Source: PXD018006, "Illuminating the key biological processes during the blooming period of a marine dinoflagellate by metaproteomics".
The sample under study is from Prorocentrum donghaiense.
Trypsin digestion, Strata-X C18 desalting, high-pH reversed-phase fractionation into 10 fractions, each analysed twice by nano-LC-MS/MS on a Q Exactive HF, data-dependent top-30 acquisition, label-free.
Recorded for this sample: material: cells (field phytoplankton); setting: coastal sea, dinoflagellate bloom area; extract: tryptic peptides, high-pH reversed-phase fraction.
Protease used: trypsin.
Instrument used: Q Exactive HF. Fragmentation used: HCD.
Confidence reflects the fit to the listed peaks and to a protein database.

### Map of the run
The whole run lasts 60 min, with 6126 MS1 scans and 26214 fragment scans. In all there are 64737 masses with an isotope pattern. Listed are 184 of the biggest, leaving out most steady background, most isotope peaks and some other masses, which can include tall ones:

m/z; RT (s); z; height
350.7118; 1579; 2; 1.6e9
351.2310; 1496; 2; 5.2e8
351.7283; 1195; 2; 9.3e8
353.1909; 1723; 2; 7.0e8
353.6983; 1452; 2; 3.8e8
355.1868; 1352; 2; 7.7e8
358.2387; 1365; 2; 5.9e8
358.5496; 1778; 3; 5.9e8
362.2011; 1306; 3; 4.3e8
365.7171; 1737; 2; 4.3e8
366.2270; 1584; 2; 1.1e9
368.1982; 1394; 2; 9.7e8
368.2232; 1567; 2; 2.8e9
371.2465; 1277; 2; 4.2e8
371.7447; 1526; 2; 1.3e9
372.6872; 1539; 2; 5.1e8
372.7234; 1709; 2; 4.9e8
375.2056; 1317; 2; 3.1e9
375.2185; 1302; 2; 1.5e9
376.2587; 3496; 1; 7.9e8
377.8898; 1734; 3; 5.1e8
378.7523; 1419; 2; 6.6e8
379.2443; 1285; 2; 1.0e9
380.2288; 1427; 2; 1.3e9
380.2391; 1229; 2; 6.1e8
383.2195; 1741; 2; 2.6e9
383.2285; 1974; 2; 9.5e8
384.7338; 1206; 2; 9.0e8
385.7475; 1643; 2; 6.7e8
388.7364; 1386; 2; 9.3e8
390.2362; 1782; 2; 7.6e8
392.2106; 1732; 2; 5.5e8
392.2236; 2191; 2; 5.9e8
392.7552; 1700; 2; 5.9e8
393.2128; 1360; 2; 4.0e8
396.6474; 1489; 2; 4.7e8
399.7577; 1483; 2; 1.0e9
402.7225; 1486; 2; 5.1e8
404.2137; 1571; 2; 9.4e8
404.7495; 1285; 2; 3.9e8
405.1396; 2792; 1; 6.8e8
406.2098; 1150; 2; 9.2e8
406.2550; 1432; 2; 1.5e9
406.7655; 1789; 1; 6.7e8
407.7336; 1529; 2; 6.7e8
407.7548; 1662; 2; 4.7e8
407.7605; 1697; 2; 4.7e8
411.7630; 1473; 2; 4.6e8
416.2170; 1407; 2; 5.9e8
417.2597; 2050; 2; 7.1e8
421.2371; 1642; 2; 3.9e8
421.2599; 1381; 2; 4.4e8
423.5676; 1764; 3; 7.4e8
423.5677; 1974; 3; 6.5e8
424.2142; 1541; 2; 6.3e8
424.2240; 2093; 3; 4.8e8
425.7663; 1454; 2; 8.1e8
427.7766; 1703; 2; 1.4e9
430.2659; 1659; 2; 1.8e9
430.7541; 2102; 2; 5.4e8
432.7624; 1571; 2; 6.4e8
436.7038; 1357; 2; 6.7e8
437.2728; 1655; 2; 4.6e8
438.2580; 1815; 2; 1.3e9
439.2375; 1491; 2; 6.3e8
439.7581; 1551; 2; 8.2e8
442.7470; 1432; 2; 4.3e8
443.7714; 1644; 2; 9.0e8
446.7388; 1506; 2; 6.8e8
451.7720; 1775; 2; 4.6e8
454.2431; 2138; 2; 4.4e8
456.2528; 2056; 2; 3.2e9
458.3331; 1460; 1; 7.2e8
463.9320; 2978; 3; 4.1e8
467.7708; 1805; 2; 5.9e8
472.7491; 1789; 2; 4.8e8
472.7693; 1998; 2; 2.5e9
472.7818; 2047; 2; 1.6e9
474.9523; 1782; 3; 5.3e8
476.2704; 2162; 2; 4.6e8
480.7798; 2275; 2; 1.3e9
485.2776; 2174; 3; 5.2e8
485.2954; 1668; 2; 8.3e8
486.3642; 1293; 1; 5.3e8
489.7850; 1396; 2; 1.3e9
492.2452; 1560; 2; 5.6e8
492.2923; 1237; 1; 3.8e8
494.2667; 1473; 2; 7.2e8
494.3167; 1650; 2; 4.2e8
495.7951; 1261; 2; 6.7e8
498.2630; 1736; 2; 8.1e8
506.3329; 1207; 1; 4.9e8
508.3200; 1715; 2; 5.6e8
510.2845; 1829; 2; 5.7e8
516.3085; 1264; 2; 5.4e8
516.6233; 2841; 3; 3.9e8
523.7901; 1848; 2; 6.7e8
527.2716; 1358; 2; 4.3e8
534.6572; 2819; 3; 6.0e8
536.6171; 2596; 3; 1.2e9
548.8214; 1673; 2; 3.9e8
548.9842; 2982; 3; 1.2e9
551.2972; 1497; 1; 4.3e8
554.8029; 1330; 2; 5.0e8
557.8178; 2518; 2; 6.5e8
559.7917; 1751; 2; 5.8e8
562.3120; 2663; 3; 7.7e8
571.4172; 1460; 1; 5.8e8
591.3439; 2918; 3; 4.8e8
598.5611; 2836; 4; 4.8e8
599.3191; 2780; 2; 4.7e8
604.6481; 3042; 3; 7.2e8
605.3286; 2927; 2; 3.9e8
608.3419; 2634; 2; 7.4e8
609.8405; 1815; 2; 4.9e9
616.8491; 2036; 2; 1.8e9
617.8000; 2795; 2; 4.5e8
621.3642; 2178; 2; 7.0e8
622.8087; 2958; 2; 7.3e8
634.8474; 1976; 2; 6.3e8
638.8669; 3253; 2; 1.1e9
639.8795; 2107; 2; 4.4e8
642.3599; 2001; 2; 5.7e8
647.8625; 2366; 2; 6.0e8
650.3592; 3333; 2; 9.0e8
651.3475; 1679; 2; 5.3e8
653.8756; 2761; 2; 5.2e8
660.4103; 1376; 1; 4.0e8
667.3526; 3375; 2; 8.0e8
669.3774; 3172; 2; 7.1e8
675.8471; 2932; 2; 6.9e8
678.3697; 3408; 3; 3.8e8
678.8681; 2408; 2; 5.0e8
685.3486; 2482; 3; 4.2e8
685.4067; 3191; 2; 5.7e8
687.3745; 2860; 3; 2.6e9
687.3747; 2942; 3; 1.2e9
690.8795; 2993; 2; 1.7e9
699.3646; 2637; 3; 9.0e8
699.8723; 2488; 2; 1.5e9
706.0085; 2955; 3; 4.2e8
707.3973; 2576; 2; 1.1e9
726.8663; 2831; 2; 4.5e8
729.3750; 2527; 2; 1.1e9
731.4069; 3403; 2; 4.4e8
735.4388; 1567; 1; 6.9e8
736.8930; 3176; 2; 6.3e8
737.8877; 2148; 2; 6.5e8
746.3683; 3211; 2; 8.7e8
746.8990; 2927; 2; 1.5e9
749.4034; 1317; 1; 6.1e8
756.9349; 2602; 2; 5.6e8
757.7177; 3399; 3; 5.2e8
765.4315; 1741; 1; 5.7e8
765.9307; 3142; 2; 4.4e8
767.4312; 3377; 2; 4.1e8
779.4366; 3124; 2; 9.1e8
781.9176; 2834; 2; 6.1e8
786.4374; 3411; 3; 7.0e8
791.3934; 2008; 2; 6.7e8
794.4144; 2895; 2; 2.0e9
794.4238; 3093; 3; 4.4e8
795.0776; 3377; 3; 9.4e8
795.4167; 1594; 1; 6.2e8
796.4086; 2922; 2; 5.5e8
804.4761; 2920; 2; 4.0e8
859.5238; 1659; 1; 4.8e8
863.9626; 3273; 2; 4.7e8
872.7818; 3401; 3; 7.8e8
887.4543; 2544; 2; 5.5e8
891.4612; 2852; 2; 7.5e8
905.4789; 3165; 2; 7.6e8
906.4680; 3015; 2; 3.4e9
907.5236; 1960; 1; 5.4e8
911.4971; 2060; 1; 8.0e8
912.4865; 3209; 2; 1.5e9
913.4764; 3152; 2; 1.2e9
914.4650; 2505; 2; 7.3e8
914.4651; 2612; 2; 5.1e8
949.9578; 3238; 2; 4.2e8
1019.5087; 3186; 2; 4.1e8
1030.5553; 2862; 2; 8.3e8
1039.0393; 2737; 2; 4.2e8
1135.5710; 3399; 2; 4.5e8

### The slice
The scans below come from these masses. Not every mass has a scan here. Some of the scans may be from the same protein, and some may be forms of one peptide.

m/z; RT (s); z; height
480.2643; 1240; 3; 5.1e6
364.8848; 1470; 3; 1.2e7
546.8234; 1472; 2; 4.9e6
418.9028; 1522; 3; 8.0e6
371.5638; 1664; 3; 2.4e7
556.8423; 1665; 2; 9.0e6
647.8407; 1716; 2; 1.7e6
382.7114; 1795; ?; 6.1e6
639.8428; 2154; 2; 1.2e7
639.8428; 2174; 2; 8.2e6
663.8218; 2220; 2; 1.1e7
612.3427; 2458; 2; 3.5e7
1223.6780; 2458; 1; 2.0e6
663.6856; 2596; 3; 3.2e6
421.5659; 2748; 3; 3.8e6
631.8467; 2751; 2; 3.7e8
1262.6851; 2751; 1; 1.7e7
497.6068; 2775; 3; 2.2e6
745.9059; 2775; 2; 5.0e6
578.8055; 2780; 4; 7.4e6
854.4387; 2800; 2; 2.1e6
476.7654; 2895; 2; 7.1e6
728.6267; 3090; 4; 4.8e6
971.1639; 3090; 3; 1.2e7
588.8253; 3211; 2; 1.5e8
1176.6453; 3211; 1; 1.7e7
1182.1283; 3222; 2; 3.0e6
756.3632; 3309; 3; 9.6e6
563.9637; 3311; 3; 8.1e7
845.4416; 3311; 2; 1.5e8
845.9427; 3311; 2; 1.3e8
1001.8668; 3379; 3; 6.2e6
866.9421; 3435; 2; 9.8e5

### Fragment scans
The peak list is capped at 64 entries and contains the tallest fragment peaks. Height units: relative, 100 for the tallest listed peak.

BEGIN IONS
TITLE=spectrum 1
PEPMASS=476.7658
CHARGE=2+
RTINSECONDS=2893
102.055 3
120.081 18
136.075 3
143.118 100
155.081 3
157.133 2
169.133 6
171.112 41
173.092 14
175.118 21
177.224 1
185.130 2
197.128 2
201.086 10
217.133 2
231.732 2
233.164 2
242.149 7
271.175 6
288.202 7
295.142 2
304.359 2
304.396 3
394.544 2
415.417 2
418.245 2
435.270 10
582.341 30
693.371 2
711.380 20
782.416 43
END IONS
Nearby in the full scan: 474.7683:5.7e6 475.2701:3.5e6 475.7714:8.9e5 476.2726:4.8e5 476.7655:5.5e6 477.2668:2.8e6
Fragment matches:
| m/z | ion |
|---|---|
| 102.055 | E immonium |
| 120.081 | F immonium |
| 143.118 | a2 |
| 171.112 | b2 |
| 173.092 | int(AE-28) |
| 175.118 | y1 |
| 201.086 | int(AE) |
| 242.149 | b3 |
| 271.175 | y2-17 |
| 288.202 | y2 |
| 295.142 | int(FF) |
| 418.245 | y3-17 |
| 435.270 | y3 |
| 582.341 | y4 |
| 693.371 | y5-18 |
| 711.380 | y5 |
| 782.416 | y6 |
Best candidate: GLAEFFLR
Estimated confidence: near certain, 99%
Source protein: Serine/threonine-protein kinase BSK1-like TPR repeats domain-containing protein (PCOR1329_LOCUS61314, A0ABN9VXT7, Prorocentrum cordatum)

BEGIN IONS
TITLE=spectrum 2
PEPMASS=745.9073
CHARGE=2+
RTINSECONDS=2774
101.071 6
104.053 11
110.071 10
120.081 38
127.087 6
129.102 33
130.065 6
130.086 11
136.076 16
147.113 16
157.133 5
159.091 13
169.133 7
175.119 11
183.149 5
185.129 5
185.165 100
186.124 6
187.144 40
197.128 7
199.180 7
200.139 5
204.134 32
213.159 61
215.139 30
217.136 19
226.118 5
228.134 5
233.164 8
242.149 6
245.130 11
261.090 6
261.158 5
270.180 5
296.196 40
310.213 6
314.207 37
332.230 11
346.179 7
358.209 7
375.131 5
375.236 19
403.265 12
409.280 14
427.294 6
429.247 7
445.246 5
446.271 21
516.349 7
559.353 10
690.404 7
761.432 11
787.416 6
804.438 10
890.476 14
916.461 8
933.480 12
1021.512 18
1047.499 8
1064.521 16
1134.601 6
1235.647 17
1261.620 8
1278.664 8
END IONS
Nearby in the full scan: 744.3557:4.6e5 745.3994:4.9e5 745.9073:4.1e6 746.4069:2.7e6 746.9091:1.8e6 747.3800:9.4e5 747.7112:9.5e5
Fragment matches:
| m/z | ion |
|---|---|
| 104.053 | M immonium |
| 129.102 | y1-18 |
| 130.086 | y1-17 |
| 147.113 | y1 |
| 157.133 | int(LA-28) |
| 185.129 | int(LA) |
| 185.165 | a2 |
| 186.124 | y2-18 |
| 187.144 | int(IT-28) |
| 197.128 | int(IT-18) |
| 204.134 | y2 |
| 213.159 | b2 |
| 215.139 | int(IT) |
| 217.136 | int(LM-28) |
| 245.130 | int(LM) |
| 261.090 | int(ME) |
| 296.196 | b3-18 |
| 314.207 | b3 |
| 346.179 | int(TLM) |
| 358.209 | y3-17 |
| 375.131 | int(MEN) |
| 375.236 | y3 |
| 409.280 | b4-18 |
| 427.294 | b4 |
| 429.247 | y4-17 |
| 446.271 | y4 |
| 559.353 | y5 |
| 787.416 | y7-17 |
| 804.438 | y7 |
| 916.461 | y8-17 |
| 933.480 | y8 |
| 1047.499 | y9-17 |
| 1064.521 | y9 |
| 1261.620 | y11-17 |
| 1278.664 | y11 |
Best candidate: VITLMENMLAK[Carbamyl]GK
Estimated confidence: very likely, 90%
Source protein: Uncharacterized protein (PCOR1329_LOCUS75541, A0ABN9XD13, Prorocentrum cordatum)

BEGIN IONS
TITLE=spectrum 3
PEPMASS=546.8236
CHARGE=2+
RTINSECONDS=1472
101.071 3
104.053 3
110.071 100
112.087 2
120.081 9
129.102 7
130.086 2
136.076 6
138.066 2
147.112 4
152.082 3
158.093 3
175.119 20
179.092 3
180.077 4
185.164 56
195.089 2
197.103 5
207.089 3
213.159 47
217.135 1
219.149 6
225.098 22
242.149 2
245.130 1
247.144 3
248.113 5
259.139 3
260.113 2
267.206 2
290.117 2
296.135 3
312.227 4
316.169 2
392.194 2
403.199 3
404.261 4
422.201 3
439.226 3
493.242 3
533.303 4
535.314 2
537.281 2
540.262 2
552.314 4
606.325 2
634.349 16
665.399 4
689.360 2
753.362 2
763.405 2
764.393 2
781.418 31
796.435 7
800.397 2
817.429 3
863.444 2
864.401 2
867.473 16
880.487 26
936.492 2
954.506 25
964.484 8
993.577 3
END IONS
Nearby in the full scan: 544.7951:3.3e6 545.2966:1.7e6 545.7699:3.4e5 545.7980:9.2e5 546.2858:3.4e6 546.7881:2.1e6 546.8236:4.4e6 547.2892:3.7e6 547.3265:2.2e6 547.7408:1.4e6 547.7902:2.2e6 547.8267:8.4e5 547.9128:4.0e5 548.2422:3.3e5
Fragment matches:
| m/z | ion |
|---|---|
| 112.087 | R-17 immonium |
| 120.081 | F immonium |
| 158.093 | y1-17 |
| 175.119 | y1 |
| 185.164 | a2 |
| 213.159 | b2 |
| 219.149 | int(VF-28) |
| 247.144 | int(VF) |
| 312.227 | b3 |
| 404.261 | y3 |
| 533.303 | y4 |
| 634.349 | y5 |
| 763.405 | y6-18 |
| 764.393 | y6-17 |
| 781.418 | y6 |
| 880.487 | y7 |
| 993.577 | y8 |
Best candidate: VLVFTETKR
Estimated confidence: near certain, 99%
Source protein: RNA helicase (PCOR1329_LOCUS36032, A0ABN9T6G5, Prorocentrum cordatum)

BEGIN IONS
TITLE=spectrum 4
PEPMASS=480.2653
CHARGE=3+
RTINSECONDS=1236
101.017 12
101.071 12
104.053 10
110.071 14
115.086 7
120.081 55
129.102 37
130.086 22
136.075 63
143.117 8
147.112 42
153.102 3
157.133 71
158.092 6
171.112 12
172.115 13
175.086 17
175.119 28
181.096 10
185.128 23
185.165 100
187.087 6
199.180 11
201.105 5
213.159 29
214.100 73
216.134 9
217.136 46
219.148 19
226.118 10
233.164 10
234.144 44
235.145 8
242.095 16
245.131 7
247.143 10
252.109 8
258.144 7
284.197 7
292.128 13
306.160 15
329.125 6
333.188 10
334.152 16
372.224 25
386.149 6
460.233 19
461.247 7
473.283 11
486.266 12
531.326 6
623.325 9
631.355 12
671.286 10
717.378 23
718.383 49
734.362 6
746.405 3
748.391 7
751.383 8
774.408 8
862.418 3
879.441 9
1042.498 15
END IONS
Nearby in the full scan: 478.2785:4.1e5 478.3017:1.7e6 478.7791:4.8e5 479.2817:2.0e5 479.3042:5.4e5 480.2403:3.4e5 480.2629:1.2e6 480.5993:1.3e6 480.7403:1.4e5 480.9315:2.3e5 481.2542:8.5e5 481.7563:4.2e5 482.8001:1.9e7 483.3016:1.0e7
Fragment matches:
| m/z | ion |
|---|---|
| 101.071 | Q immonium |
| 110.071 | H immonium |
| 129.102 | y1-18 |
| 130.086 | y1-17 |
| 136.075 | Y immonium |
| 147.112 | y1 |
| 185.165 | a2 |
| 213.159 | b2 |
| 258.144 | y2-17 |
| 284.197 | b3 |
| 372.224 | y3 |
| 486.266 | y4 |
| 623.325 | y5 |
| 734.362 | y6-17 |
| 751.383 | y6 |
| 862.418 | y7-17 |
| 879.441 | y7 |
| 1042.498 | y8 |
Best candidate: IVAIYQQHNPQK
Estimated confidence: near certain, 99%
Source protein: Uncharacterized protein (PCOR1329_LOCUS1208, A0ABN9PEH6, Prorocentrum cordatum)

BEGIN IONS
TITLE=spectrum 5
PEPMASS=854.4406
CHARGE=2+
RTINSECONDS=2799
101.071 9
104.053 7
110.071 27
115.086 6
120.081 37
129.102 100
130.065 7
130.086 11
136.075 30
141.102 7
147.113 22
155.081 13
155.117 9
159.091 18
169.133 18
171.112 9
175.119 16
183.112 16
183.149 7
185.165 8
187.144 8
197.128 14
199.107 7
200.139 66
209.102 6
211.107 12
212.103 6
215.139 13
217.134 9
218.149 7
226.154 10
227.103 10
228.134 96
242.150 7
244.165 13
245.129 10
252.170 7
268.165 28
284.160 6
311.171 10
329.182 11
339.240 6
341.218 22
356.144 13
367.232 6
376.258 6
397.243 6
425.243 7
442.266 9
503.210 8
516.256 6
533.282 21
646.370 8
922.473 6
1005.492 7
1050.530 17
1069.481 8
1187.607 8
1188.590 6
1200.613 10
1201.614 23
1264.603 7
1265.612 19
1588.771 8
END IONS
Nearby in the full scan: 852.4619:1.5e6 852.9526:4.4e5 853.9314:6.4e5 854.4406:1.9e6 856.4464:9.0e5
Fragment matches:
| m/z | ion |
|---|---|
| 104.053 | M immonium |
| 129.102 | y1-18 |
| 130.086 | y1-17 |
| 147.113 | y1 |
| 200.139 | a2 |
| 211.107 | b2-17 |
| 218.149 | y2 |
| 228.134 | b2 |
| 268.165 | int(PVA) |
| 311.171 | int(NLT-18) |
| 329.182 | int(NLT) |
| 341.218 | b3 |
| 425.243 | b4-17 |
| 442.266 | b4 |
| 1200.613 | y12-64 |
| 1201.614 | y12-64+i |
| 1264.603 | y12 |
| 1265.612 | y12+i |
Best candidate: INLTPVALM[Oxidation]EGMAMAK picked at isotope +2
Estimated confidence: toss-up, 45%
Also possible: INLTPVALMEGM[Oxidation]AMAK picked at isotope +2 (long shot, 15%); INLTPVALMEGMAM[Oxidation]AK picked at isotope +2 (long shot, 10%)
Source protein: Glutathione-disulfide reductase (PCOR1329_LOCUS68537, A0ABN9WLP2, Prorocentrum cordatum), if the peptide is right

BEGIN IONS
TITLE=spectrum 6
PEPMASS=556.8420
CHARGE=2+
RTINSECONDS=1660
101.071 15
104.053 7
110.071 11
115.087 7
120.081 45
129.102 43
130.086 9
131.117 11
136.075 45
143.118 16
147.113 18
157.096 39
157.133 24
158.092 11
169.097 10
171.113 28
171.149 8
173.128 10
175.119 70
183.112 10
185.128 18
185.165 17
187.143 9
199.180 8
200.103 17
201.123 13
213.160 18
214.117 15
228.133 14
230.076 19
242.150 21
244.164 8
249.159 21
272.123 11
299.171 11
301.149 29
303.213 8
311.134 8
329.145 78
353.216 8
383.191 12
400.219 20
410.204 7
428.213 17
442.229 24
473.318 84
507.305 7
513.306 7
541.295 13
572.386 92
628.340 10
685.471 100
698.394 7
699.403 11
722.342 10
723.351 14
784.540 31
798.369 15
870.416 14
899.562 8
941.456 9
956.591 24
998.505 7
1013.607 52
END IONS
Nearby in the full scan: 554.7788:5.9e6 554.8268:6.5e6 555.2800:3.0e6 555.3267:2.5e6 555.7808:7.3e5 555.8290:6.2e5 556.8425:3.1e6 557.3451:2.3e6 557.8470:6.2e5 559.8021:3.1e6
Fragment matches:
| m/z | ion |
|---|---|
| 129.102 | a2 |
| 143.118 | int(GL-28) |
| 157.096 | b2 |
| 158.092 | y1-17 |
| 171.113 | int(GL) |
| 175.119 | y1 |
| 185.165 | int(VL-28) |
| 213.160 | int(VL) |
| 214.117 | b3 |
| 230.076 | int(GGD) |
| 272.123 | int(GDV) |
| 301.149 | a4 |
| 303.213 | y2 |
| 311.134 | b4-18 |
| 329.145 | b4 |
| 400.219 | a5 |
| 410.204 | b5-18 |
| 428.213 | b5 |
| 473.318 | y4 |
| 507.305 | y10^2 |
| 541.295 | b6 |
| 572.386 | y5 |
| 685.471 | y6 |
| 784.540 | y7 |
| 899.562 | y8 |
| 956.591 | y9 |
| 1013.607 | y10 |
Best candidate: VGGDVLVGLKR
Estimated confidence: near certain, 99%
Source protein: Uncharacterized protein (PCOR1329_LOCUS34931, A0ABN9T2K6, Prorocentrum cordatum)

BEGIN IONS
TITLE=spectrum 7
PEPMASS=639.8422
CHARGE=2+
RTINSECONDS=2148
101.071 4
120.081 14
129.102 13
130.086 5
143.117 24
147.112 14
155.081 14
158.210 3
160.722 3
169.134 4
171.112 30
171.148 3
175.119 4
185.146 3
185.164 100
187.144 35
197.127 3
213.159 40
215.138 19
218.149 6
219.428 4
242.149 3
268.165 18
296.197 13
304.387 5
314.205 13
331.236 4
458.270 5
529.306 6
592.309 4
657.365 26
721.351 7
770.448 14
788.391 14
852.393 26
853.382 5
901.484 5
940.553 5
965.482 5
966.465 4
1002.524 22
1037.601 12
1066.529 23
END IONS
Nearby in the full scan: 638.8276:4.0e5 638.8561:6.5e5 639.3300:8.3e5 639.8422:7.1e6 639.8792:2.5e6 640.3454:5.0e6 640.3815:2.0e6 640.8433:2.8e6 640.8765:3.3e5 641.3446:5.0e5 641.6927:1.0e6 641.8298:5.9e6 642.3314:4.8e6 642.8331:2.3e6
Relative to scan 2, this peptide measures about 212.13 Da lighter. Shared peaks include that scan's b2, b3 and y1. Shifted by that mass: scan 2's y7 to 592.309 (y5 here), y8 to 721.351 (y6 here), y9 to 852.393 (y7 here), y11 to 1066.529 (y9 here).
Fragment matches:
| m/z | ion |
|---|---|
| 129.102 | y1-18 |
| 130.086 | y1-17 |
| 147.112 | y1 |
| 185.164 | a2 |
| 187.144 | int(IT-28) |
| 197.127 | int(IT-18) |
| 213.159 | b2 |
| 215.138 | int(IT) |
| 218.149 | y2 |
| 296.197 | b3-18 |
| 314.205 | b3 |
| 331.236 | y3 |
| 592.309 | y5 |
| 721.351 | y6 |
| 788.391 | y7-64 |
| 852.393 | y7 |
| 901.484 | y8-64 |
| 965.482 | y8 |
| 1002.524 | y9-64 |
| 1066.529 | y9 |
Best candidate: VITLMENM[Oxidation]LAK
Estimated confidence: near certain, 99%
Source protein: Uncharacterized protein (PCOR1329_LOCUS75541, A0ABN9XD13, Prorocentrum cordatum)

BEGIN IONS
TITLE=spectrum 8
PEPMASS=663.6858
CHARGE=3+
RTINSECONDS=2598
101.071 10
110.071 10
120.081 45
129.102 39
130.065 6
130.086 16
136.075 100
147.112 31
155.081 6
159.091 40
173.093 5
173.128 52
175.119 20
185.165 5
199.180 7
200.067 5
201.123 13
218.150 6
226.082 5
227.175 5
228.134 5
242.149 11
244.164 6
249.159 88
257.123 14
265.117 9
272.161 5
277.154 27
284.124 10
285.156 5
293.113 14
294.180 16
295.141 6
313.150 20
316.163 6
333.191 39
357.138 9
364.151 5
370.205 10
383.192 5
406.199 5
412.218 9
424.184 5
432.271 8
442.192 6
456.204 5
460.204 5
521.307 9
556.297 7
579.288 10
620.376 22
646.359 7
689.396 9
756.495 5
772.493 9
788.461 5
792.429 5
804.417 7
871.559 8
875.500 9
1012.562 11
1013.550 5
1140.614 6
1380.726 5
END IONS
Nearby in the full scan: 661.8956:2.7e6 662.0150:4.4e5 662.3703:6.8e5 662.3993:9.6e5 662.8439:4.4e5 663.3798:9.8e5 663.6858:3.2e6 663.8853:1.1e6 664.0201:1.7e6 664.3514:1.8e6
Fragment matches:
| m/z | ion |
|---|---|
| 101.071 | Q immonium |
| 110.071 | H immonium |
| 129.102 | y1-18 |
| 130.086 | y1-17 |
| 136.075 | Y immonium |
| 147.112 | y1 |
| 155.081 | int(AT-18) |
| 159.091 | W immonium |
| 173.093 | int(AT) |
| 173.128 | int(SI-28) |
| 201.123 | int(SI) |
| 242.149 | int(IQ) |
| 249.159 | a2 |
| 265.117 | int(YE-28) |
| 272.161 | int(SAI) |
| 277.154 | b2 |
| 293.113 | int(YE) |
| 316.163 | y2-17 |
| 333.191 | y2 |
| 364.151 | int(YEA) |
| 406.199 | b3 |
| 689.396 | y6 |
| 788.461 | y7 |
| 792.429 | y15^2 |
| 875.500 | y8 |
| 1012.562 | y9 |
| 1140.614 | y10 |
Best candidate: IYEATSAIQHSVGSIVWK
Estimated confidence: near certain, 99%
Source protein: SH3 domain-containing protein (PCOR1329_LOCUS29035, A0ABN9SEA9, Prorocentrum cordatum)

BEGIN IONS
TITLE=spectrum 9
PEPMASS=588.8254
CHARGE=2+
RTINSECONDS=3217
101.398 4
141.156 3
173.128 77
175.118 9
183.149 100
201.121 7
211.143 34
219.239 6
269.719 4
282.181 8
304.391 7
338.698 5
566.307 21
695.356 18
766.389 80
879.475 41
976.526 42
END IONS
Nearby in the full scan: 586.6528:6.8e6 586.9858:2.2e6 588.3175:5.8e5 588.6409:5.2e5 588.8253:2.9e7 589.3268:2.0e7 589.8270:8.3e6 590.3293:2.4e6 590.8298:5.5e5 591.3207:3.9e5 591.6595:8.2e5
Fragment matches:
| m/z | ion |
|---|---|
| 173.128 | a2 |
| 175.118 | y1 |
| 183.149 | int(IP-28) |
| 201.121 | b2 |
| 211.143 | int(IP) |
| 282.181 | int(PLA) |
| 566.307 | y4 |
| 695.356 | y5 |
| 766.389 | y6 |
| 879.475 | y7 |
| 976.526 | y8 |
Best candidate: SIPLAEMFLR
Estimated confidence: near certain, 99%
Source protein: Mitochondrial-processing peptidase subunit beta (PCOR1329_LOCUS14155, A0ABN9T019, Prorocentrum cordatum)

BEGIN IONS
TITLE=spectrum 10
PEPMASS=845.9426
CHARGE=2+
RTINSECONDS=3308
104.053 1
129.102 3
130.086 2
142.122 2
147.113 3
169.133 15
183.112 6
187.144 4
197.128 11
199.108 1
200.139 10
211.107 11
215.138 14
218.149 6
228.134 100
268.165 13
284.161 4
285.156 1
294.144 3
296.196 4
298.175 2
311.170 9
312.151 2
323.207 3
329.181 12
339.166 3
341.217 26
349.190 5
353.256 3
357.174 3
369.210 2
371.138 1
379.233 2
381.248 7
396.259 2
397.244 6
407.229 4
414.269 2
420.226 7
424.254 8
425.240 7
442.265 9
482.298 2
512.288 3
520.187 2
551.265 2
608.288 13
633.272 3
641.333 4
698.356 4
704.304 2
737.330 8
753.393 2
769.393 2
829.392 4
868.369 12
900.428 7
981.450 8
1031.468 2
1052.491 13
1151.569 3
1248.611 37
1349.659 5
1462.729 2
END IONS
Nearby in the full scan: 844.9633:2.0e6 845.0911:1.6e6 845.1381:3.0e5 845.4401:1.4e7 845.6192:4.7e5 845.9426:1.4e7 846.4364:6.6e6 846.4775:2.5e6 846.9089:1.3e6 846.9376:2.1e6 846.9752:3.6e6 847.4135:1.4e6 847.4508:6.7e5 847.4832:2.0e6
Fragment matches:
| m/z | ion |
|---|---|
| 104.053 | M immonium |
| 129.102 | y1-18 |
| 130.086 | y1-17 |
| 147.113 | y1 |
| 169.133 | int(PV-28) |
| 187.144 | int(LT-28) |
| 197.128 | int(PV) |
| 199.108 | int(TP) |
| 200.139 | a2 |
| 211.107 | b2-17 |
| 215.138 | int(LT) |
| 218.149 | y2 |
| 228.134 | b2 |
| 268.165 | int(PVA) |
| 298.175 | int(TPV) |
| 311.170 | int(NLT-18) |
| 323.207 | b3-18 |
| 329.181 | int(NLT) |
| 341.217 | b3 |
| 349.190 | y3 |
| 369.210 | int(TPVA) |
| 381.248 | int(PVAL) |
| 414.269 | a4 |
| 420.226 | y4 |
| 424.254 | b4-18 |
| 425.240 | b4-17 |
| 442.265 | b4 |
| 512.288 | int(PVALM) |
| 551.265 | y5 |
| 608.288 | y6 |
| 641.333 | int(PVALME) |
| 737.330 | y7 |
| 868.369 | y8 |
| 981.450 | y9 |
| 1052.491 | y10 |
| 1151.569 | y11 |
| 1248.611 | y12 |
| 1349.659 | y13 |
| 1462.729 | y14 |
Best candidate: INLTPVALMEGMAMAK picked at isotope +1
Estimated confidence: near certain, 99%
Source protein: Glutathione-disulfide reductase (PCOR1329_LOCUS68537, A0ABN9WLP2, Prorocentrum cordatum)

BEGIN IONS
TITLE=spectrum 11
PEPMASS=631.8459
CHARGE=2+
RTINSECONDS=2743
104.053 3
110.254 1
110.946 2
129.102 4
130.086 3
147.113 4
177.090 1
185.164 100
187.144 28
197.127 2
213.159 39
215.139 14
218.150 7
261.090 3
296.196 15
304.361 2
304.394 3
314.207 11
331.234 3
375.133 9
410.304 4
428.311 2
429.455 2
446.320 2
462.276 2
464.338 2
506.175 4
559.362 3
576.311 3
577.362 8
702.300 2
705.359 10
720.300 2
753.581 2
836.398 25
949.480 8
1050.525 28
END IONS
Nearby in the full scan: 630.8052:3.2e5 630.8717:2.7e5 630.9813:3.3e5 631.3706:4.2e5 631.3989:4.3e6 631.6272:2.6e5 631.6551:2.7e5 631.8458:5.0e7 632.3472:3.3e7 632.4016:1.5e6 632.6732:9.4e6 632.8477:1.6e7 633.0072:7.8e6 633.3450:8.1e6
Against scan 7, this peptide measures about 15.99 Da lighter. The peaks in common include scan 7's b2, b3, y1, y2 and y3. Moved by the same mass: that scan's y5 to 576.311, y6 to 705.359, y7 to 836.398, y8 to 949.480, y9 to 1050.525.
Fragment matches:
| m/z | ion |
|---|---|
| 104.053 | M immonium |
| 129.102 | y1-18 |
| 130.086 | y1-17 |
| 147.113 | y1 |
| 185.164 | a2 |
| 187.144 | int(IT-28) |
| 197.127 | int(IT-18) |
| 213.159 | b2 |
| 215.139 | int(IT) |
| 218.150 | y2 |
| 261.090 | int(ME) |
| 296.196 | b3-18 |
| 314.207 | b3 |
| 331.234 | y3 |
| 375.133 | int(MEN) |
| 462.276 | y4 |
| 506.175 | int(MENM) |
| 576.311 | y5 |
| 705.359 | y6 |
| 836.398 | y7 |
| 949.480 | y8 |
| 1050.525 | y9 |
Best candidate: VITLMENMLAK
Estimated confidence: near certain, 99%
Source protein: Uncharacterized protein (PCOR1329_LOCUS75541, A0ABN9XD13, Prorocentrum cordatum)

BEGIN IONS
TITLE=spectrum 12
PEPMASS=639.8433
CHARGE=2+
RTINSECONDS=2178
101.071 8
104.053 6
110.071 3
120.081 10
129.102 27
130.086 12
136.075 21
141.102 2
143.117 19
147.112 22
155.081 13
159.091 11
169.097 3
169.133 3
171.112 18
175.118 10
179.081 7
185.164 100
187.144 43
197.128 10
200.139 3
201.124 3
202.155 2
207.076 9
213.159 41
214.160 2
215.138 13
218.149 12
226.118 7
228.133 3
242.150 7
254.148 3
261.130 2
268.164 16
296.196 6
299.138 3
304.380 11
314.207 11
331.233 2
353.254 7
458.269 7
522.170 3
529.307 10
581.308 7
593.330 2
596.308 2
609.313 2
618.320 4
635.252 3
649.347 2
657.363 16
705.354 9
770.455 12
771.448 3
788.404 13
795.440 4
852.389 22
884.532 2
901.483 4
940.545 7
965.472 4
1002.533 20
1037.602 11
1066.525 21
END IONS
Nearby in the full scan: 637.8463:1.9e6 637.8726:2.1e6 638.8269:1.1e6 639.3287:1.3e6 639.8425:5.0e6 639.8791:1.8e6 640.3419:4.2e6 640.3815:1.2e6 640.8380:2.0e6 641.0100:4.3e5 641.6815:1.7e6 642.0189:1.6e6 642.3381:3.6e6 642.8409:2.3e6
The same precursor as scan 7. A modification may sit on another residue here, which would move the fragments between the two sites. Recurring here: scan 7's b2, b3, y1, y2, y3, y7, y8 and y9.
Fragment matches:
| m/z | ion |
|---|---|
| 104.053 | M immonium |
| 129.102 | y1-18 |
| 130.086 | y1-17 |
| 147.112 | y1 |
| 185.164 | a2 |
| 200.139 | y2-18 |
| 201.124 | y2-17 |
| 213.159 | b2 |
| 218.149 | y2 |
| 296.196 | b3-18 |
| 314.207 | b3 |
| 331.233 | y3 |
| 522.170 | int(M[Oxidation]ENM) |
| 705.354 | y6 |
| 852.389 | y7 |
| 901.483 | y8-64 |
| 965.472 | y8 |
| 1066.525 | y9 |
Best candidate: VITLM[Oxidation]ENMLAK
Estimated confidence: near certain, 98%
Source protein: Uncharacterized protein (PCOR1329_LOCUS75541, A0ABN9XD13, Prorocentrum cordatum)

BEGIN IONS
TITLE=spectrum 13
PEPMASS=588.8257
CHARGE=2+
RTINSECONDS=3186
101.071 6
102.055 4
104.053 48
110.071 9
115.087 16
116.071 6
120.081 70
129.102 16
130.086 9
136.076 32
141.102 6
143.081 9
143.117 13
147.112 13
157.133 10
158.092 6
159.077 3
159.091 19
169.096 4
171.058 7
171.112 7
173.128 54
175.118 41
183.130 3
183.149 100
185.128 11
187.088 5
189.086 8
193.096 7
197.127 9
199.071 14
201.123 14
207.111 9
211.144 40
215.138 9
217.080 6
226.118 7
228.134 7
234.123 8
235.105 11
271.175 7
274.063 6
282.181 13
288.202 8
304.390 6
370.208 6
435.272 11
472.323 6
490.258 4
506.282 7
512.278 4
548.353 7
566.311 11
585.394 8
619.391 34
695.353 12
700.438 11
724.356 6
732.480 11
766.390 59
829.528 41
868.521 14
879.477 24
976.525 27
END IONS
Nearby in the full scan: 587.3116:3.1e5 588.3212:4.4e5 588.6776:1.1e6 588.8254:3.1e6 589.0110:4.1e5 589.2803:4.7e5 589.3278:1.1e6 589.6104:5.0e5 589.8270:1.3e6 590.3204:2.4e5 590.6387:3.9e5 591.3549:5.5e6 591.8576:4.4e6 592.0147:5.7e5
Same precursor as scan 9. Recurring here: that scan's b2, y1, y4, y5, y6, y7 and y8.
Fragment matches:
| m/z | ion |
|---|---|
| 102.055 | E immonium |
| 104.053 | M immonium |
| 120.081 | F immonium |
| 158.092 | y1-17 |
| 173.128 | a2 |
| 175.118 | y1 |
| 201.123 | b2 |
| 271.175 | y2-17 |
| 282.181 | int(PLA) |
| 288.202 | y2 |
| 435.272 | y3 |
| 566.311 | y4 |
| 695.353 | y5 |
| 766.390 | y6 |
| 879.477 | y7 |
| 976.525 | y8 |
Best candidate: SIPLAEMFLR
Estimated confidence: near certain, 99%
Source protein: Mitochondrial-processing peptidase subunit beta (PCOR1329_LOCUS14155, A0ABN9T019, Prorocentrum cordatum)

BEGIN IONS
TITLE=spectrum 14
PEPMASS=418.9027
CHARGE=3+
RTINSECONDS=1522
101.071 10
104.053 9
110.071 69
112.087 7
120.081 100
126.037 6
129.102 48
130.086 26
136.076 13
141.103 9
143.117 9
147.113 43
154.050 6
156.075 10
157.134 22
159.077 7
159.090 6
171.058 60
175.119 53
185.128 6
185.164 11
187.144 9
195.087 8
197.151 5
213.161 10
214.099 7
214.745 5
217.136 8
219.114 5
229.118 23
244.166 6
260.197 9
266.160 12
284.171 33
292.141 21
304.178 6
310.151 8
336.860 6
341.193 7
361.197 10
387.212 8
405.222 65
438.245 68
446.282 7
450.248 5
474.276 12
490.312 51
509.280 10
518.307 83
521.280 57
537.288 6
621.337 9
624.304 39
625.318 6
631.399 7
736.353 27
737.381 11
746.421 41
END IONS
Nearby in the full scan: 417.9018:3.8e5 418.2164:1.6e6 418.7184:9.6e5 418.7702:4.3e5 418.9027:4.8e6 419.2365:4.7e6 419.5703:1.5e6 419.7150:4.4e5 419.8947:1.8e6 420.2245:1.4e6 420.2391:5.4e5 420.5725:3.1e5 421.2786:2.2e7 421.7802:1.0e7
Fragment matches:
| m/z | ion |
|---|---|
| 110.071 | H immonium |
| 112.087 | R-17 immonium |
| 120.081 | F immonium |
| 129.102 | y1-18 |
| 130.086 | y1-17 |
| 147.113 | y1 |
| 195.087 | int(GH) |
| 229.118 | int(LD) |
| 266.160 | y2-18 |
| 284.171 | y2 |
| 292.141 | int(PGH) |
| 304.178 | b2 |
| 341.193 | y3 |
| 387.212 | b3-18 |
| 405.222 | b3 |
| 438.245 | y4 |
| 490.312 | a4 |
| 509.280 | y5 |
| 518.307 | b4 |
| 624.304 | y6 |
| 631.399 | b5 |
| 737.381 | y7 |
| 746.421 | b6 |
Best candidate: RFTILDAPGHK
Estimated confidence: near certain, 99%
Source protein: Tr-type G domain-containing protein (PCOR1329_LOCUS51254, A0ABN9USJ5, Prorocentrum cordatum)

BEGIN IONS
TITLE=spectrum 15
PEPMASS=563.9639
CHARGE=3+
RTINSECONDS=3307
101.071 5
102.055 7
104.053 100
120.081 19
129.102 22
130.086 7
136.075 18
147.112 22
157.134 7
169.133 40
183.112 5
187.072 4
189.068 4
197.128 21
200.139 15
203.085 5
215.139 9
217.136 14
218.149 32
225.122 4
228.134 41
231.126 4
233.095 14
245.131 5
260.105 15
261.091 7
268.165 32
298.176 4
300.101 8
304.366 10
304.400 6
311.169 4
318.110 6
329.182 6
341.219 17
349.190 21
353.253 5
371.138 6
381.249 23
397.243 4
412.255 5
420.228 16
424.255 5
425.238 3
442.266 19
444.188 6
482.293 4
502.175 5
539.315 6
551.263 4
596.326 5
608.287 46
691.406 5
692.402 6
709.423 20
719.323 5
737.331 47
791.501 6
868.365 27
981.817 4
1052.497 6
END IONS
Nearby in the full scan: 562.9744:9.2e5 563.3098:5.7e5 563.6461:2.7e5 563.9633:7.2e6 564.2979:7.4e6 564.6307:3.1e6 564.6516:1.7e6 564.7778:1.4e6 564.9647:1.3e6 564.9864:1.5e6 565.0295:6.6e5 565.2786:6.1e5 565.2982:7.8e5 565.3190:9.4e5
Fragment matches:
| m/z | ion |
|---|---|
| 102.055 | E immonium |
| 104.053 | M immonium |
| 129.102 | y1-18 |
| 130.086 | y1-17 |
| 147.112 | y1 |
| 169.133 | int(PV-28) |
| 187.072 | int(EG) |
| 189.068 | int(GM) |
| 197.128 | int(PV) |
| 200.139 | a2 |
| 203.085 | int(MA) |
| 215.139 | int(LT) |
| 217.136 | int(LM-28) |
| 218.149 | y2 |
| 228.134 | b2 |
| 233.095 | int(ME-28) |
| 245.131 | int(LM) |
| 260.105 | int(GMA) |
| 261.091 | int(ME) |
| 268.165 | int(PVA) |
| 298.176 | int(TPV) |
| 300.101 | int(MEG-18) |
| 311.169 | int(NLT-18) |
| 318.110 | int(MEG) |
| 329.182 | int(NLT) |
| 341.219 | b3 |
| 349.190 | y3 |
| 381.249 | int(PVAL) |
| 420.228 | y4 |
| 424.255 | b4-18 |
| 425.238 | b4-17 |
| 442.266 | b4 |
| 539.315 | b5 |
| 551.263 | y5 |
| 608.287 | y6 |
| 691.406 | b7-18 |
| 692.402 | b7-17 |
| 709.423 | b7 |
| 719.323 | y7-18 |
| 737.331 | y7 |
| 868.365 | y8 |
| 1052.497 | y10 |
Best candidate: INLTPVALMEGMAMAK
Estimated confidence: near certain, 99%
Source protein: Glutathione-disulfide reductase (PCOR1329_LOCUS68537, A0ABN9WLP2, Prorocentrum cordatum)

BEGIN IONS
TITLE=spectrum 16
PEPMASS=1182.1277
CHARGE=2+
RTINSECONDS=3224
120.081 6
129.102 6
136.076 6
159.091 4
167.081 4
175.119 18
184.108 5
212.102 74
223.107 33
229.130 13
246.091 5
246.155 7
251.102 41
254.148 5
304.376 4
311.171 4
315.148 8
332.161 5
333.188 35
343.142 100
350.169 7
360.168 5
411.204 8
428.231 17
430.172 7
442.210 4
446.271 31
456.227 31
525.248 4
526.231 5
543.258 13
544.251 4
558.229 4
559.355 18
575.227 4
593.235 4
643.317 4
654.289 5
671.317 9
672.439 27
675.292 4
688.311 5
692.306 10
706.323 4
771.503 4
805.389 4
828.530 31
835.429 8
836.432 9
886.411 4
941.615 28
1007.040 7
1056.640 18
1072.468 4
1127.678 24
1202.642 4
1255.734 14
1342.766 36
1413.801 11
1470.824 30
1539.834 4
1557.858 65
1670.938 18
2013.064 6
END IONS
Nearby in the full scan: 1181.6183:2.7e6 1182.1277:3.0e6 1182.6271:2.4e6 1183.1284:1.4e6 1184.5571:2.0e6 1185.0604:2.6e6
Fragment matches:
| m/z | ion |
|---|---|
| 136.076 | Y immonium |
| 175.119 | y1 |
| 184.108 | int(PN-28) |
| 212.102 | int(PN) |
| 223.107 | a2 |
| 229.130 | y2-17 |
| 246.155 | y2 |
| 251.102 | b2 |
| 311.171 | int(VPN) |
| 332.161 | b3-18 |
| 333.188 | y3 |
| 350.169 | b3 |
| 446.271 | y4 |
| 543.258 | b5-18 |
| 559.355 | y5 |
| 672.439 | y6 |
| 771.503 | y7 |
| 828.530 | y8 |
| 941.615 | y9 |
| 1007.040 | y20^2 |
| 1056.640 | y10 |
| 1127.678 | y11 |
| 1255.734 | y12 |
| 1342.766 | y13 |
| 1413.801 | y14 |
| 1470.824 | y15 |
| 2013.064 | y20 |
Best candidate: SYVPNM[Oxidation]IAGASQADIGVLIISAR picked at isotope +1
Estimated confidence: near certain, 98%
Source protein: Tr-type G domain-containing protein (PCOR1329_LOCUS51254, A0ABN9USJ5, Prorocentrum cordatum)

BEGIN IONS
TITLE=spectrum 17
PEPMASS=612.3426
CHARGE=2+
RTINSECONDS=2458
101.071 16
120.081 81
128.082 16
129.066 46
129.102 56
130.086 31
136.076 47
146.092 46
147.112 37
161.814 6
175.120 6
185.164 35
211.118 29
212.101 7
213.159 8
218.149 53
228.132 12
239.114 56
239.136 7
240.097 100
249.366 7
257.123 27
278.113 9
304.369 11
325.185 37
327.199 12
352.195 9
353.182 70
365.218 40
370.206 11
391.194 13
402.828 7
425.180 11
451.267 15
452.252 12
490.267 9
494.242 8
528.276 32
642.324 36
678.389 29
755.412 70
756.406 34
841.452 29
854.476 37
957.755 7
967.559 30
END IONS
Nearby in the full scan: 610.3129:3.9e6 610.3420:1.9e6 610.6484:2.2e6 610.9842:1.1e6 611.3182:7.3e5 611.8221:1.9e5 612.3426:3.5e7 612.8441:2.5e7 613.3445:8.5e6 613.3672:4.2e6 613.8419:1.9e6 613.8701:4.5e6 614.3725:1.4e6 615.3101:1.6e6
Fragment matches:
| m/z | ion |
|---|---|
| 101.071 | a1 |
| 120.081 | F immonium |
| 129.102 | y1-18 |
| 130.086 | y1-17 |
| 136.076 | Y immonium |
| 147.112 | y1 |
| 185.164 | int(LV-28) |
| 213.159 | int(LV) |
| 218.149 | y2 |
| 228.132 | int(IN) |
| 239.114 | b2-18 |
| 240.097 | b2-17 |
| 257.123 | b2 |
| 278.113 | int(NY) |
| 327.199 | int(VIN) |
| 352.195 | b3-18 |
| 353.182 | b3-17 |
| 365.218 | y3 |
| 370.206 | b3 |
| 391.194 | int(INY) |
| 425.180 | int(NYF) |
| 451.267 | b4-18 |
| 452.252 | b4-17 |
| 490.267 | int(VINY) |
| 528.276 | y4 |
| 642.324 | y5 |
| 678.389 | b6-18 |
| 755.412 | y6 |
| 841.452 | b7-18 |
| 854.476 | y7 |
| 967.559 | y8 |
Best candidate: QQLVINYFAK
Estimated confidence: near certain, 99%
Source protein: CCT-eta (PCOR1329_LOCUS71516, A0ABN9WXP4, Prorocentrum cordatum)

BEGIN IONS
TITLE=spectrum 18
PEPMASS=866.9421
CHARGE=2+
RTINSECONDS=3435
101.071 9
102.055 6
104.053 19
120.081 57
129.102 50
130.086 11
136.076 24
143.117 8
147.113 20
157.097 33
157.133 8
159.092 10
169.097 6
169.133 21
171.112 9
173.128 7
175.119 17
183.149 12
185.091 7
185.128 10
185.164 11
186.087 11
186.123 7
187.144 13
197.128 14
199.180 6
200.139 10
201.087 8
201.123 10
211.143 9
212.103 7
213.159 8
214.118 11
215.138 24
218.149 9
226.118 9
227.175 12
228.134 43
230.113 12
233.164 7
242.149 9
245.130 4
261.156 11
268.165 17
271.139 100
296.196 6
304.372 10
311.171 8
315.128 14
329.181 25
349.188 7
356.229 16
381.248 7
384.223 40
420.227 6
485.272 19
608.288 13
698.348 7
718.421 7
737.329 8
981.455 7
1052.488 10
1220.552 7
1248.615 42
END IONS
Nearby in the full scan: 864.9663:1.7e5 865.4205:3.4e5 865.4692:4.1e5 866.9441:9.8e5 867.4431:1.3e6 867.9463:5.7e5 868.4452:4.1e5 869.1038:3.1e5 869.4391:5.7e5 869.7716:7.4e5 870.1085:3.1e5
Against scan 15, the neutral mass is about 43.00 Da heavier. Shared peaks include that scan's y1, y2, y3, y4, y6, y7 and y10. Moved by the same mass: scan 15's b2 to 271.139, b3 to 384.223, b4 to 485.272.
Fragment matches:
| m/z | ion |
|---|---|
| 102.055 | E immonium |
| 104.053 | M immonium |
| 129.102 | a1 |
| 130.086 | y1-17 |
| 143.117 | int(VA-28) |
| 147.113 | y1 |
| 157.097 | b1 |
| 157.133 | int(AL-28) |
| 169.133 | int(PV-28) |
| 171.112 | int(VA) |
| 185.128 | int(AL) |
| 187.144 | int(LT-28) |
| 197.128 | int(PV) |
| 200.139 | y2-18 |
| 201.123 | y2-17 |
| 215.138 | int(LT) |
| 218.149 | y2 |
| 228.134 | int(NL) |
| 245.130 | int(LM) |
| 268.165 | int(PVA) |
| 271.139 | b2 |
| 311.171 | int(NLT-18) |
| 329.181 | int(NLT) |
| 349.188 | y3 |
| 356.229 | a3 |
| 381.248 | int(PVAL) |
| 384.223 | b3 |
| 420.227 | y4 |
| 485.272 | b4 |
| 608.288 | y6 |
| 737.329 | y7 |
| 981.455 | y9 |
| 1052.488 | y10 |
| 1248.615 | y12 |
Best candidate: [Carbamyl]-INLTPVALMEGMAMAK
Estimated confidence: very likely, 90%
Source protein: Glutathione-disulfide reductase (PCOR1329_LOCUS68537, A0ABN9WLP2, Prorocentrum cordatum)

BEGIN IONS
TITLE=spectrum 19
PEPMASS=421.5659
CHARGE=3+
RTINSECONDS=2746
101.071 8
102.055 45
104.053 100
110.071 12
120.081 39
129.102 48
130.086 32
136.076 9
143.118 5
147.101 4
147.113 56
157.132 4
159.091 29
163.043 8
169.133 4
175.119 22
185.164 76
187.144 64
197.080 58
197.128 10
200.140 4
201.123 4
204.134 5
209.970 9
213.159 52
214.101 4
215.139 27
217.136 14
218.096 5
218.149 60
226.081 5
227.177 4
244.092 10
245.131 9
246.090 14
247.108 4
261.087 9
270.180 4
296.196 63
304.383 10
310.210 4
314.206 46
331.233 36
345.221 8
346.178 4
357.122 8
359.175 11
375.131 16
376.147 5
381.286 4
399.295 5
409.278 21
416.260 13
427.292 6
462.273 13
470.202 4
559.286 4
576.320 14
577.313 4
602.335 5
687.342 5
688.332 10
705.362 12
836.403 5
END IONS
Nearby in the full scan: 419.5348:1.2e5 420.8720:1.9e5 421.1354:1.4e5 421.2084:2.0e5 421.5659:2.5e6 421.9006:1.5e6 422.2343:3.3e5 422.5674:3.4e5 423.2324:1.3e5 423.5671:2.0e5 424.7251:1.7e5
Same neutral mass as scan 11, at another charge and at about the same time. Recurring here: scan 11's b3, y1, y2, y3, y4, y5, y6 and y7.
Fragment matches:
| m/z | ion |
|---|---|
| 102.055 | E immonium |
| 104.053 | M immonium |
| 129.102 | y1-18 |
| 130.086 | y1-17 |
| 147.113 | y1 |
| 185.164 | a2 |
| 187.144 | int(IT-28) |
| 197.128 | int(IT-18) |
| 200.140 | y2-18 |
| 201.123 | y2-17 |
| 213.159 | b2 |
| 215.139 | int(IT) |
| 217.136 | int(LM-28) |
| 218.096 | int(NM-28) |
| 218.149 | y2 |
| 226.081 | int(EN-18) |
| 244.092 | int(EN) |
| 245.131 | int(LM) |
| 246.090 | int(NM) |
| 296.196 | b3-18 |
| 314.206 | b3 |
| 331.233 | y3 |
| 346.178 | int(TLM) |
| 357.122 | int(MEN-18) |
| 359.175 | int(NML) |
| 375.131 | int(MEN) |
| 399.295 | a4 |
| 409.278 | b4-18 |
| 427.292 | b4 |
| 462.273 | y4 |
| 559.286 | y5-17 |
| 576.320 | y5 |
| 687.342 | y6-18 |
| 688.332 | y6-17 |
| 705.362 | y6 |
| 836.403 | y7 |
Best candidate: VITLMENMLAK
Estimated confidence: near certain, 99%
Source protein: Uncharacterized protein (PCOR1329_LOCUS75541, A0ABN9XD13, Prorocentrum cordatum)

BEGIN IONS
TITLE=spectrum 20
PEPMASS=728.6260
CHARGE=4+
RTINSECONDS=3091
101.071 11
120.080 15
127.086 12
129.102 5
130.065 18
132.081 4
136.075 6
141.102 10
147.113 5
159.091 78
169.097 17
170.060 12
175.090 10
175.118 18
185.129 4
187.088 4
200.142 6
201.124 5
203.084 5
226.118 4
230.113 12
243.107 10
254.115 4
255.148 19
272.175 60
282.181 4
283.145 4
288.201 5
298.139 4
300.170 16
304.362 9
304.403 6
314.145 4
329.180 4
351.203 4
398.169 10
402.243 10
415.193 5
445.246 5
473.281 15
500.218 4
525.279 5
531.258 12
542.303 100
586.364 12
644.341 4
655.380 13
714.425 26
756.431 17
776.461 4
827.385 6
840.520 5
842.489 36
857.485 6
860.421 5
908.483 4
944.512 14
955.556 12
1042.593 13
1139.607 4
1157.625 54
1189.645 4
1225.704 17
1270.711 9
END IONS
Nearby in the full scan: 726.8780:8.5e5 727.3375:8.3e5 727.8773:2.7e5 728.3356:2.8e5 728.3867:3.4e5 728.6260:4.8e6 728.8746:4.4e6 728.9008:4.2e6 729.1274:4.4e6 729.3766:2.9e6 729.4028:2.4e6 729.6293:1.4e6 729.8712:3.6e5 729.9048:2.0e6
Fragment matches:
| m/z | ion |
|---|---|
| 101.071 | Q immonium |
| 159.091 | W immonium |
| 175.090 | a2 |
| 175.118 | y1 |
| 203.084 | b2 |
| 282.181 | int(PAL) |
| 314.145 | int(NQA) |
| 329.180 | int(TQV) |
| 445.246 | y4 |
| 525.279 | y5-17 |
| 531.258 | b5 |
| 542.303 | y5 |
| 644.341 | b6 |
| 655.380 | y6 |
| 756.431 | y7 |
| 857.485 | y8 |
| 860.421 | b8 |
| 944.512 | y9 |
Best candidate: AMTQVLSEPMVWNQAPALSTTLPNGVR
Estimated confidence: very likely, 90%
Source protein: Mitochondrial-processing peptidase subunit beta (PCOR1329_LOCUS14155, A0ABN9T019, Prorocentrum cordatum)

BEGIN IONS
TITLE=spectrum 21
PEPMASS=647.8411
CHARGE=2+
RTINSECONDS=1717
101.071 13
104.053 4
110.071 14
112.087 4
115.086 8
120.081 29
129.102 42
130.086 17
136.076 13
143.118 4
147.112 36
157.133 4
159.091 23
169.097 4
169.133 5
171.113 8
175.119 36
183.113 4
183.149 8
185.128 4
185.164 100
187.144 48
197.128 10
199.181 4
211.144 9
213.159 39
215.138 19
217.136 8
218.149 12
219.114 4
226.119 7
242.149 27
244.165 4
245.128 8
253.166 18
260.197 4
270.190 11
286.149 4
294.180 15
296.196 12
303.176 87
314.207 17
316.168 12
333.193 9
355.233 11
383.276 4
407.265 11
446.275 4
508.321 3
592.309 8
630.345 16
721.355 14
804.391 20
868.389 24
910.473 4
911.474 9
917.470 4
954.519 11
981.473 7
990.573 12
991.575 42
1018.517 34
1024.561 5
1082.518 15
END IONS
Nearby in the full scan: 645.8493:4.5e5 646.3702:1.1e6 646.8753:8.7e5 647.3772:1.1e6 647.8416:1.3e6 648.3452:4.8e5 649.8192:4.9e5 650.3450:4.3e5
Relative to scan 12, this peptide measures about 16.00 Da heavier. The peaks in common include scan 12's b2, b3, y1 and y2. Moved by the same mass: scan 12's y6 to 721.355, y7 to 868.389, y8 to 981.473, y9 to 1082.518.
Fragment matches:
| m/z | ion |
|---|---|
| 104.053 | M immonium |
| 129.102 | y1-18 |
| 130.086 | y1-17 |
| 147.112 | y1 |
| 185.164 | a2 |
| 213.159 | b2 |
| 218.149 | y2 |
| 296.196 | b3-18 |
| 314.207 | b3 |
| 592.309 | y5 |
| 721.355 | y6 |
| 804.391 | y7-64 |
| 868.389 | y7 |
| 917.470 | y8-64 |
| 981.473 | y8 |
| 1018.517 | y9-64 |
| 1082.518 | y9 |
Best candidate: VITLM[Oxidation]ENM[Oxidation]LAK
Estimated confidence: near certain, 99%
Source protein: Uncharacterized protein (PCOR1329_LOCUS75541, A0ABN9XD13, Prorocentrum cordatum)

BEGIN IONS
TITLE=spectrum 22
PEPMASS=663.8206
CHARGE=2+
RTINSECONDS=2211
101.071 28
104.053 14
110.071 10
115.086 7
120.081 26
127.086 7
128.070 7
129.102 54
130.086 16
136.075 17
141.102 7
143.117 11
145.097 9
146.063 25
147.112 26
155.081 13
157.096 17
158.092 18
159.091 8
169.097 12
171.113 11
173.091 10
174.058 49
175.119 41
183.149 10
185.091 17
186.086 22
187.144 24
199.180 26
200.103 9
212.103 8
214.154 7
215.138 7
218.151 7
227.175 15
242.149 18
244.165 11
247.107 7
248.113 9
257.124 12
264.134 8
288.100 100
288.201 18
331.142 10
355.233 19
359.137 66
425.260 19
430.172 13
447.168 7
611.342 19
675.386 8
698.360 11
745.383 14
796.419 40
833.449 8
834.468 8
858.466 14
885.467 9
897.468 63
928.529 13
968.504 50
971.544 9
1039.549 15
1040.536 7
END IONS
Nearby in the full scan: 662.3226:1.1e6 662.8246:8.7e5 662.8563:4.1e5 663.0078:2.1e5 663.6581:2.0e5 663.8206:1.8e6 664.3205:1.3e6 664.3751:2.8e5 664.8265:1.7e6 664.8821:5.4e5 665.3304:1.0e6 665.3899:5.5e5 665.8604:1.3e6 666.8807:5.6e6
Fragment matches:
| m/z | ion |
|---|---|
| 101.071 | Q immonium |
| 104.053 | M immonium |
| 110.071 | H immonium |
| 145.097 | int(AT-28) |
| 146.063 | a1 |
| 155.081 | int(AT-18) |
| 158.092 | y1-17 |
| 159.091 | W immonium |
| 173.091 | int(AT) |
| 174.058 | b1 |
| 175.119 | y1 |
| 186.086 | int(NA) |
| 257.124 | int(NAA) |
| 288.100 | b2 |
| 288.201 | y2 |
| 331.142 | a3 |
| 359.137 | b3 |
| 425.260 | y3 |
| 430.172 | b4 |
| 611.342 | y4 |
| 796.419 | y6 |
| 897.468 | y7 |
| 968.504 | y8 |
| 1039.549 | y9 |
Best candidate: [Acetyl]-MNAATGQWHLR
Estimated confidence: near certain, 99%
Source protein: Large ribosomal subunit protein mL43 (PCOR1329_LOCUS70157, A0ABN9WSF2, Prorocentrum cordatum)

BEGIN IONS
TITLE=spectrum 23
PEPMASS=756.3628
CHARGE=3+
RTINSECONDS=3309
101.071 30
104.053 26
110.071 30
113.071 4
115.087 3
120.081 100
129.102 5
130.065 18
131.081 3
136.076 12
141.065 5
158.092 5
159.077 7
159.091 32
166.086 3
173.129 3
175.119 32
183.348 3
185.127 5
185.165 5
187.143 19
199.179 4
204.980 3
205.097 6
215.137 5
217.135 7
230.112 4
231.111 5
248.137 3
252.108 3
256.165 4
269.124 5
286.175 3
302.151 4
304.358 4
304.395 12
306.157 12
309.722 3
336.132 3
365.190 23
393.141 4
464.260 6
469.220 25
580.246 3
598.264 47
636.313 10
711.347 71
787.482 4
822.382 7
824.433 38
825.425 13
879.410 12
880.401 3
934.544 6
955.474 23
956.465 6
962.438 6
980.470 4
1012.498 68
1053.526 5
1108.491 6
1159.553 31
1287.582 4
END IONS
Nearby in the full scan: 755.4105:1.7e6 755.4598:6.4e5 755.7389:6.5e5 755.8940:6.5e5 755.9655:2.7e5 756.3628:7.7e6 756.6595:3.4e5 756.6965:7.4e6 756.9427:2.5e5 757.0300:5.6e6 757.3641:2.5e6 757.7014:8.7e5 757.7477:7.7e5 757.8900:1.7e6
Fragment matches:
| m/z | ion |
|---|---|
| 101.071 | Q immonium |
| 104.053 | M immonium |
| 110.071 | H immonium |
| 120.081 | F immonium |
| 131.081 | int(GT-28) |
| 136.076 | Y immonium |
| 141.065 | int(GT-18) |
| 158.092 | y1-17 |
| 159.077 | int(GT) |
| 159.091 | W immonium |
| 175.119 | y1 |
| 205.097 | int(FG) |
| 230.112 | int(TQ) |
| 252.108 | int(NH) |
| 302.151 | int(GML) |
| 306.157 | y2 |
| 365.190 | b3 |
| 464.260 | b4 |
| 469.220 | y3 |
| 580.246 | y4-18 |
| 598.264 | y4 |
| 636.313 | b6 |
| 711.347 | y5 |
| 822.382 | b7 |
| 824.433 | y6 |
| 879.410 | b8 |
| 955.474 | y7 |
| 962.438 | b9-18 |
| 980.470 | b9 |
| 1012.498 | y8 |
| 1159.553 | y9 |
Best candidate: LNHVGDWGTQFGMLLEYMR
Estimated confidence: near certain, 99%
Source protein: arginine--tRNA ligase (PCOR1329_LOCUS36502, A0ABN9T8K6, Prorocentrum cordatum)

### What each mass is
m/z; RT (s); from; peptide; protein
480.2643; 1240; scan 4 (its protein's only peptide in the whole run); IVAIYQQHNPQK; Uncharacterized protein (A0ABN9PEH6) (rests on one peptide)
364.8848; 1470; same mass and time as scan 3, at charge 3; VLVFTETKR; RNA helicase (A0ABN9T6G5)
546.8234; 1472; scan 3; VLVFTETKR; RNA helicase (A0ABN9T6G5)
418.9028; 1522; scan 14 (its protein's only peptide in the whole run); RFTILDAPGHK; Tr-type G domain-containing protein (A0ABN9USJ5) (rests on one peptide)
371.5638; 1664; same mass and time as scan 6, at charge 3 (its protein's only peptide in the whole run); VGGDVLVGLKR; Uncharacterized protein (A0ABN9T2K6) (rests on one peptide)
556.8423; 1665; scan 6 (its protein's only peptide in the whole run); VGGDVLVGLKR; Uncharacterized protein (A0ABN9T2K6) (rests on one peptide)
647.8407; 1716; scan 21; VITLM[Oxidation]ENM[Oxidation]LAK; Uncharacterized protein (A0ABN9XD13)
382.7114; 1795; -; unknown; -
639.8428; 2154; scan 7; VITLMENM[Oxidation]LAK; Uncharacterized protein (A0ABN9XD13)
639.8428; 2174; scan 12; VITLM[Oxidation]ENMLAK; Uncharacterized protein (A0ABN9XD13)
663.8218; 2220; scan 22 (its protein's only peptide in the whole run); [Acetyl]-MNAATGQWHLR; Large ribosomal subunit protein mL43 (A0ABN9WSF2) (rests on one peptide)
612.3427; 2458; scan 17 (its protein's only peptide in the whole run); QQLVINYFAK; CCT-eta (A0ABN9WXP4) (rests on one peptide)
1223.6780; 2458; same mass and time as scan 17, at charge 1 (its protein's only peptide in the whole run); QQLVINYFAK; CCT-eta (A0ABN9WXP4) (rests on one peptide)
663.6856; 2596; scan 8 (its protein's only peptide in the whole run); IYEATSAIQHSVGSIVWK; SH3 domain-containing protein (A0ABN9SEA9) (rests on one peptide)
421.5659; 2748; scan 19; VITLMENMLAK; Uncharacterized protein (A0ABN9XD13)
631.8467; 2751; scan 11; VITLMENMLAK; Uncharacterized protein (A0ABN9XD13)
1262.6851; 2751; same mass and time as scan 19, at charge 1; VITLMENMLAK; Uncharacterized protein (A0ABN9XD13)
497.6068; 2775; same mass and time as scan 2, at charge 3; VITLMENMLAK[Carbamyl]GK; Uncharacterized protein (A0ABN9XD13)
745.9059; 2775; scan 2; VITLMENMLAK[Carbamyl]GK; Uncharacterized protein (A0ABN9XD13)
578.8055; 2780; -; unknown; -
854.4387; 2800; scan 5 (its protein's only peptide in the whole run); INLTPVALM[Oxidation]EGMAMAK picked at isotope +2 (only a guess); Glutathione-disulfide reductase (A0ABN9WLP2), if the peptide is right (rests on one peptide)
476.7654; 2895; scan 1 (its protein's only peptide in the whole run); GLAEFFLR; Serine/threonine-protein kinase BSK1-like TPR repeats domain-containing protein (A0ABN9VXT7) (rests on one peptide)
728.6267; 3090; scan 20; AMTQVLSEPMVWNQAPALSTTLPNGVR; Mitochondrial-processing peptidase subunit beta (A0ABN9T019)
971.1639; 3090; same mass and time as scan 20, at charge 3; AMTQVLSEPMVWNQAPALSTTLPNGVR; Mitochondrial-processing peptidase subunit beta (A0ABN9T019)
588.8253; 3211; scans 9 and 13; SIPLAEMFLR; Mitochondrial-processing peptidase subunit beta (A0ABN9T019)
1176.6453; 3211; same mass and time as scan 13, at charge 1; SIPLAEMFLR; Mitochondrial-processing peptidase subunit beta (A0ABN9T019)
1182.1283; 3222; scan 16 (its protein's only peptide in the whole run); SYVPNM[Oxidation]IAGASQADIGVLIISAR picked at isotope +1; Tr-type G domain-containing protein (A0ABN9USJ5) (rests on one peptide)
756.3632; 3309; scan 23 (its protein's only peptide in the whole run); LNHVGDWGTQFGMLLEYMR; arginine--tRNA ligase (A0ABN9T8K6) (rests on one peptide)
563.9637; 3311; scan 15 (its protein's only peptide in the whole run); INLTPVALMEGMAMAK; Glutathione-disulfide reductase (A0ABN9WLP2) (rests on one peptide)
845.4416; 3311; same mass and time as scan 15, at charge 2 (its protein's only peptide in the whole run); INLTPVALMEGMAMAK; Glutathione-disulfide reductase (A0ABN9WLP2) (rests on one peptide)
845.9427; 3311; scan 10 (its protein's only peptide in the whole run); INLTPVALMEGMAMAK picked at isotope +1; Glutathione-disulfide reductase (A0ABN9WLP2) (rests on one peptide)
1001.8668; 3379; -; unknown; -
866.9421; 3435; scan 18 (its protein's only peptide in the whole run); [Carbamyl]-INLTPVALMEGMAMAK; Glutathione-disulfide reductase (A0ABN9WLP2) (rests on one peptide)

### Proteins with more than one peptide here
- Scans 2, 7, 11, 12, 19 and 21: 2 peptides of Uncharacterized protein (PCOR1329_LOCUS75541, A0ABN9XD13, Prorocentrum cordatum). These scans cover residues 57-69 of its 276 residues.
- Scans 9, 13 and 20: 2 peptides of Mitochondrial-processing peptidase subunit beta (PCOR1329_LOCUS14155, A0ABN9T019, Prorocentrum cordatum). These scans cover residues 18-44 and 411-420 of its 468 residues.
- Scans 14 and 16: 2 peptides of Tr-type G domain-containing protein (PCOR1329_LOCUS51254, A0ABN9USJ5, Prorocentrum cordatum). These scans cover residues 396-429 of its 444 residues.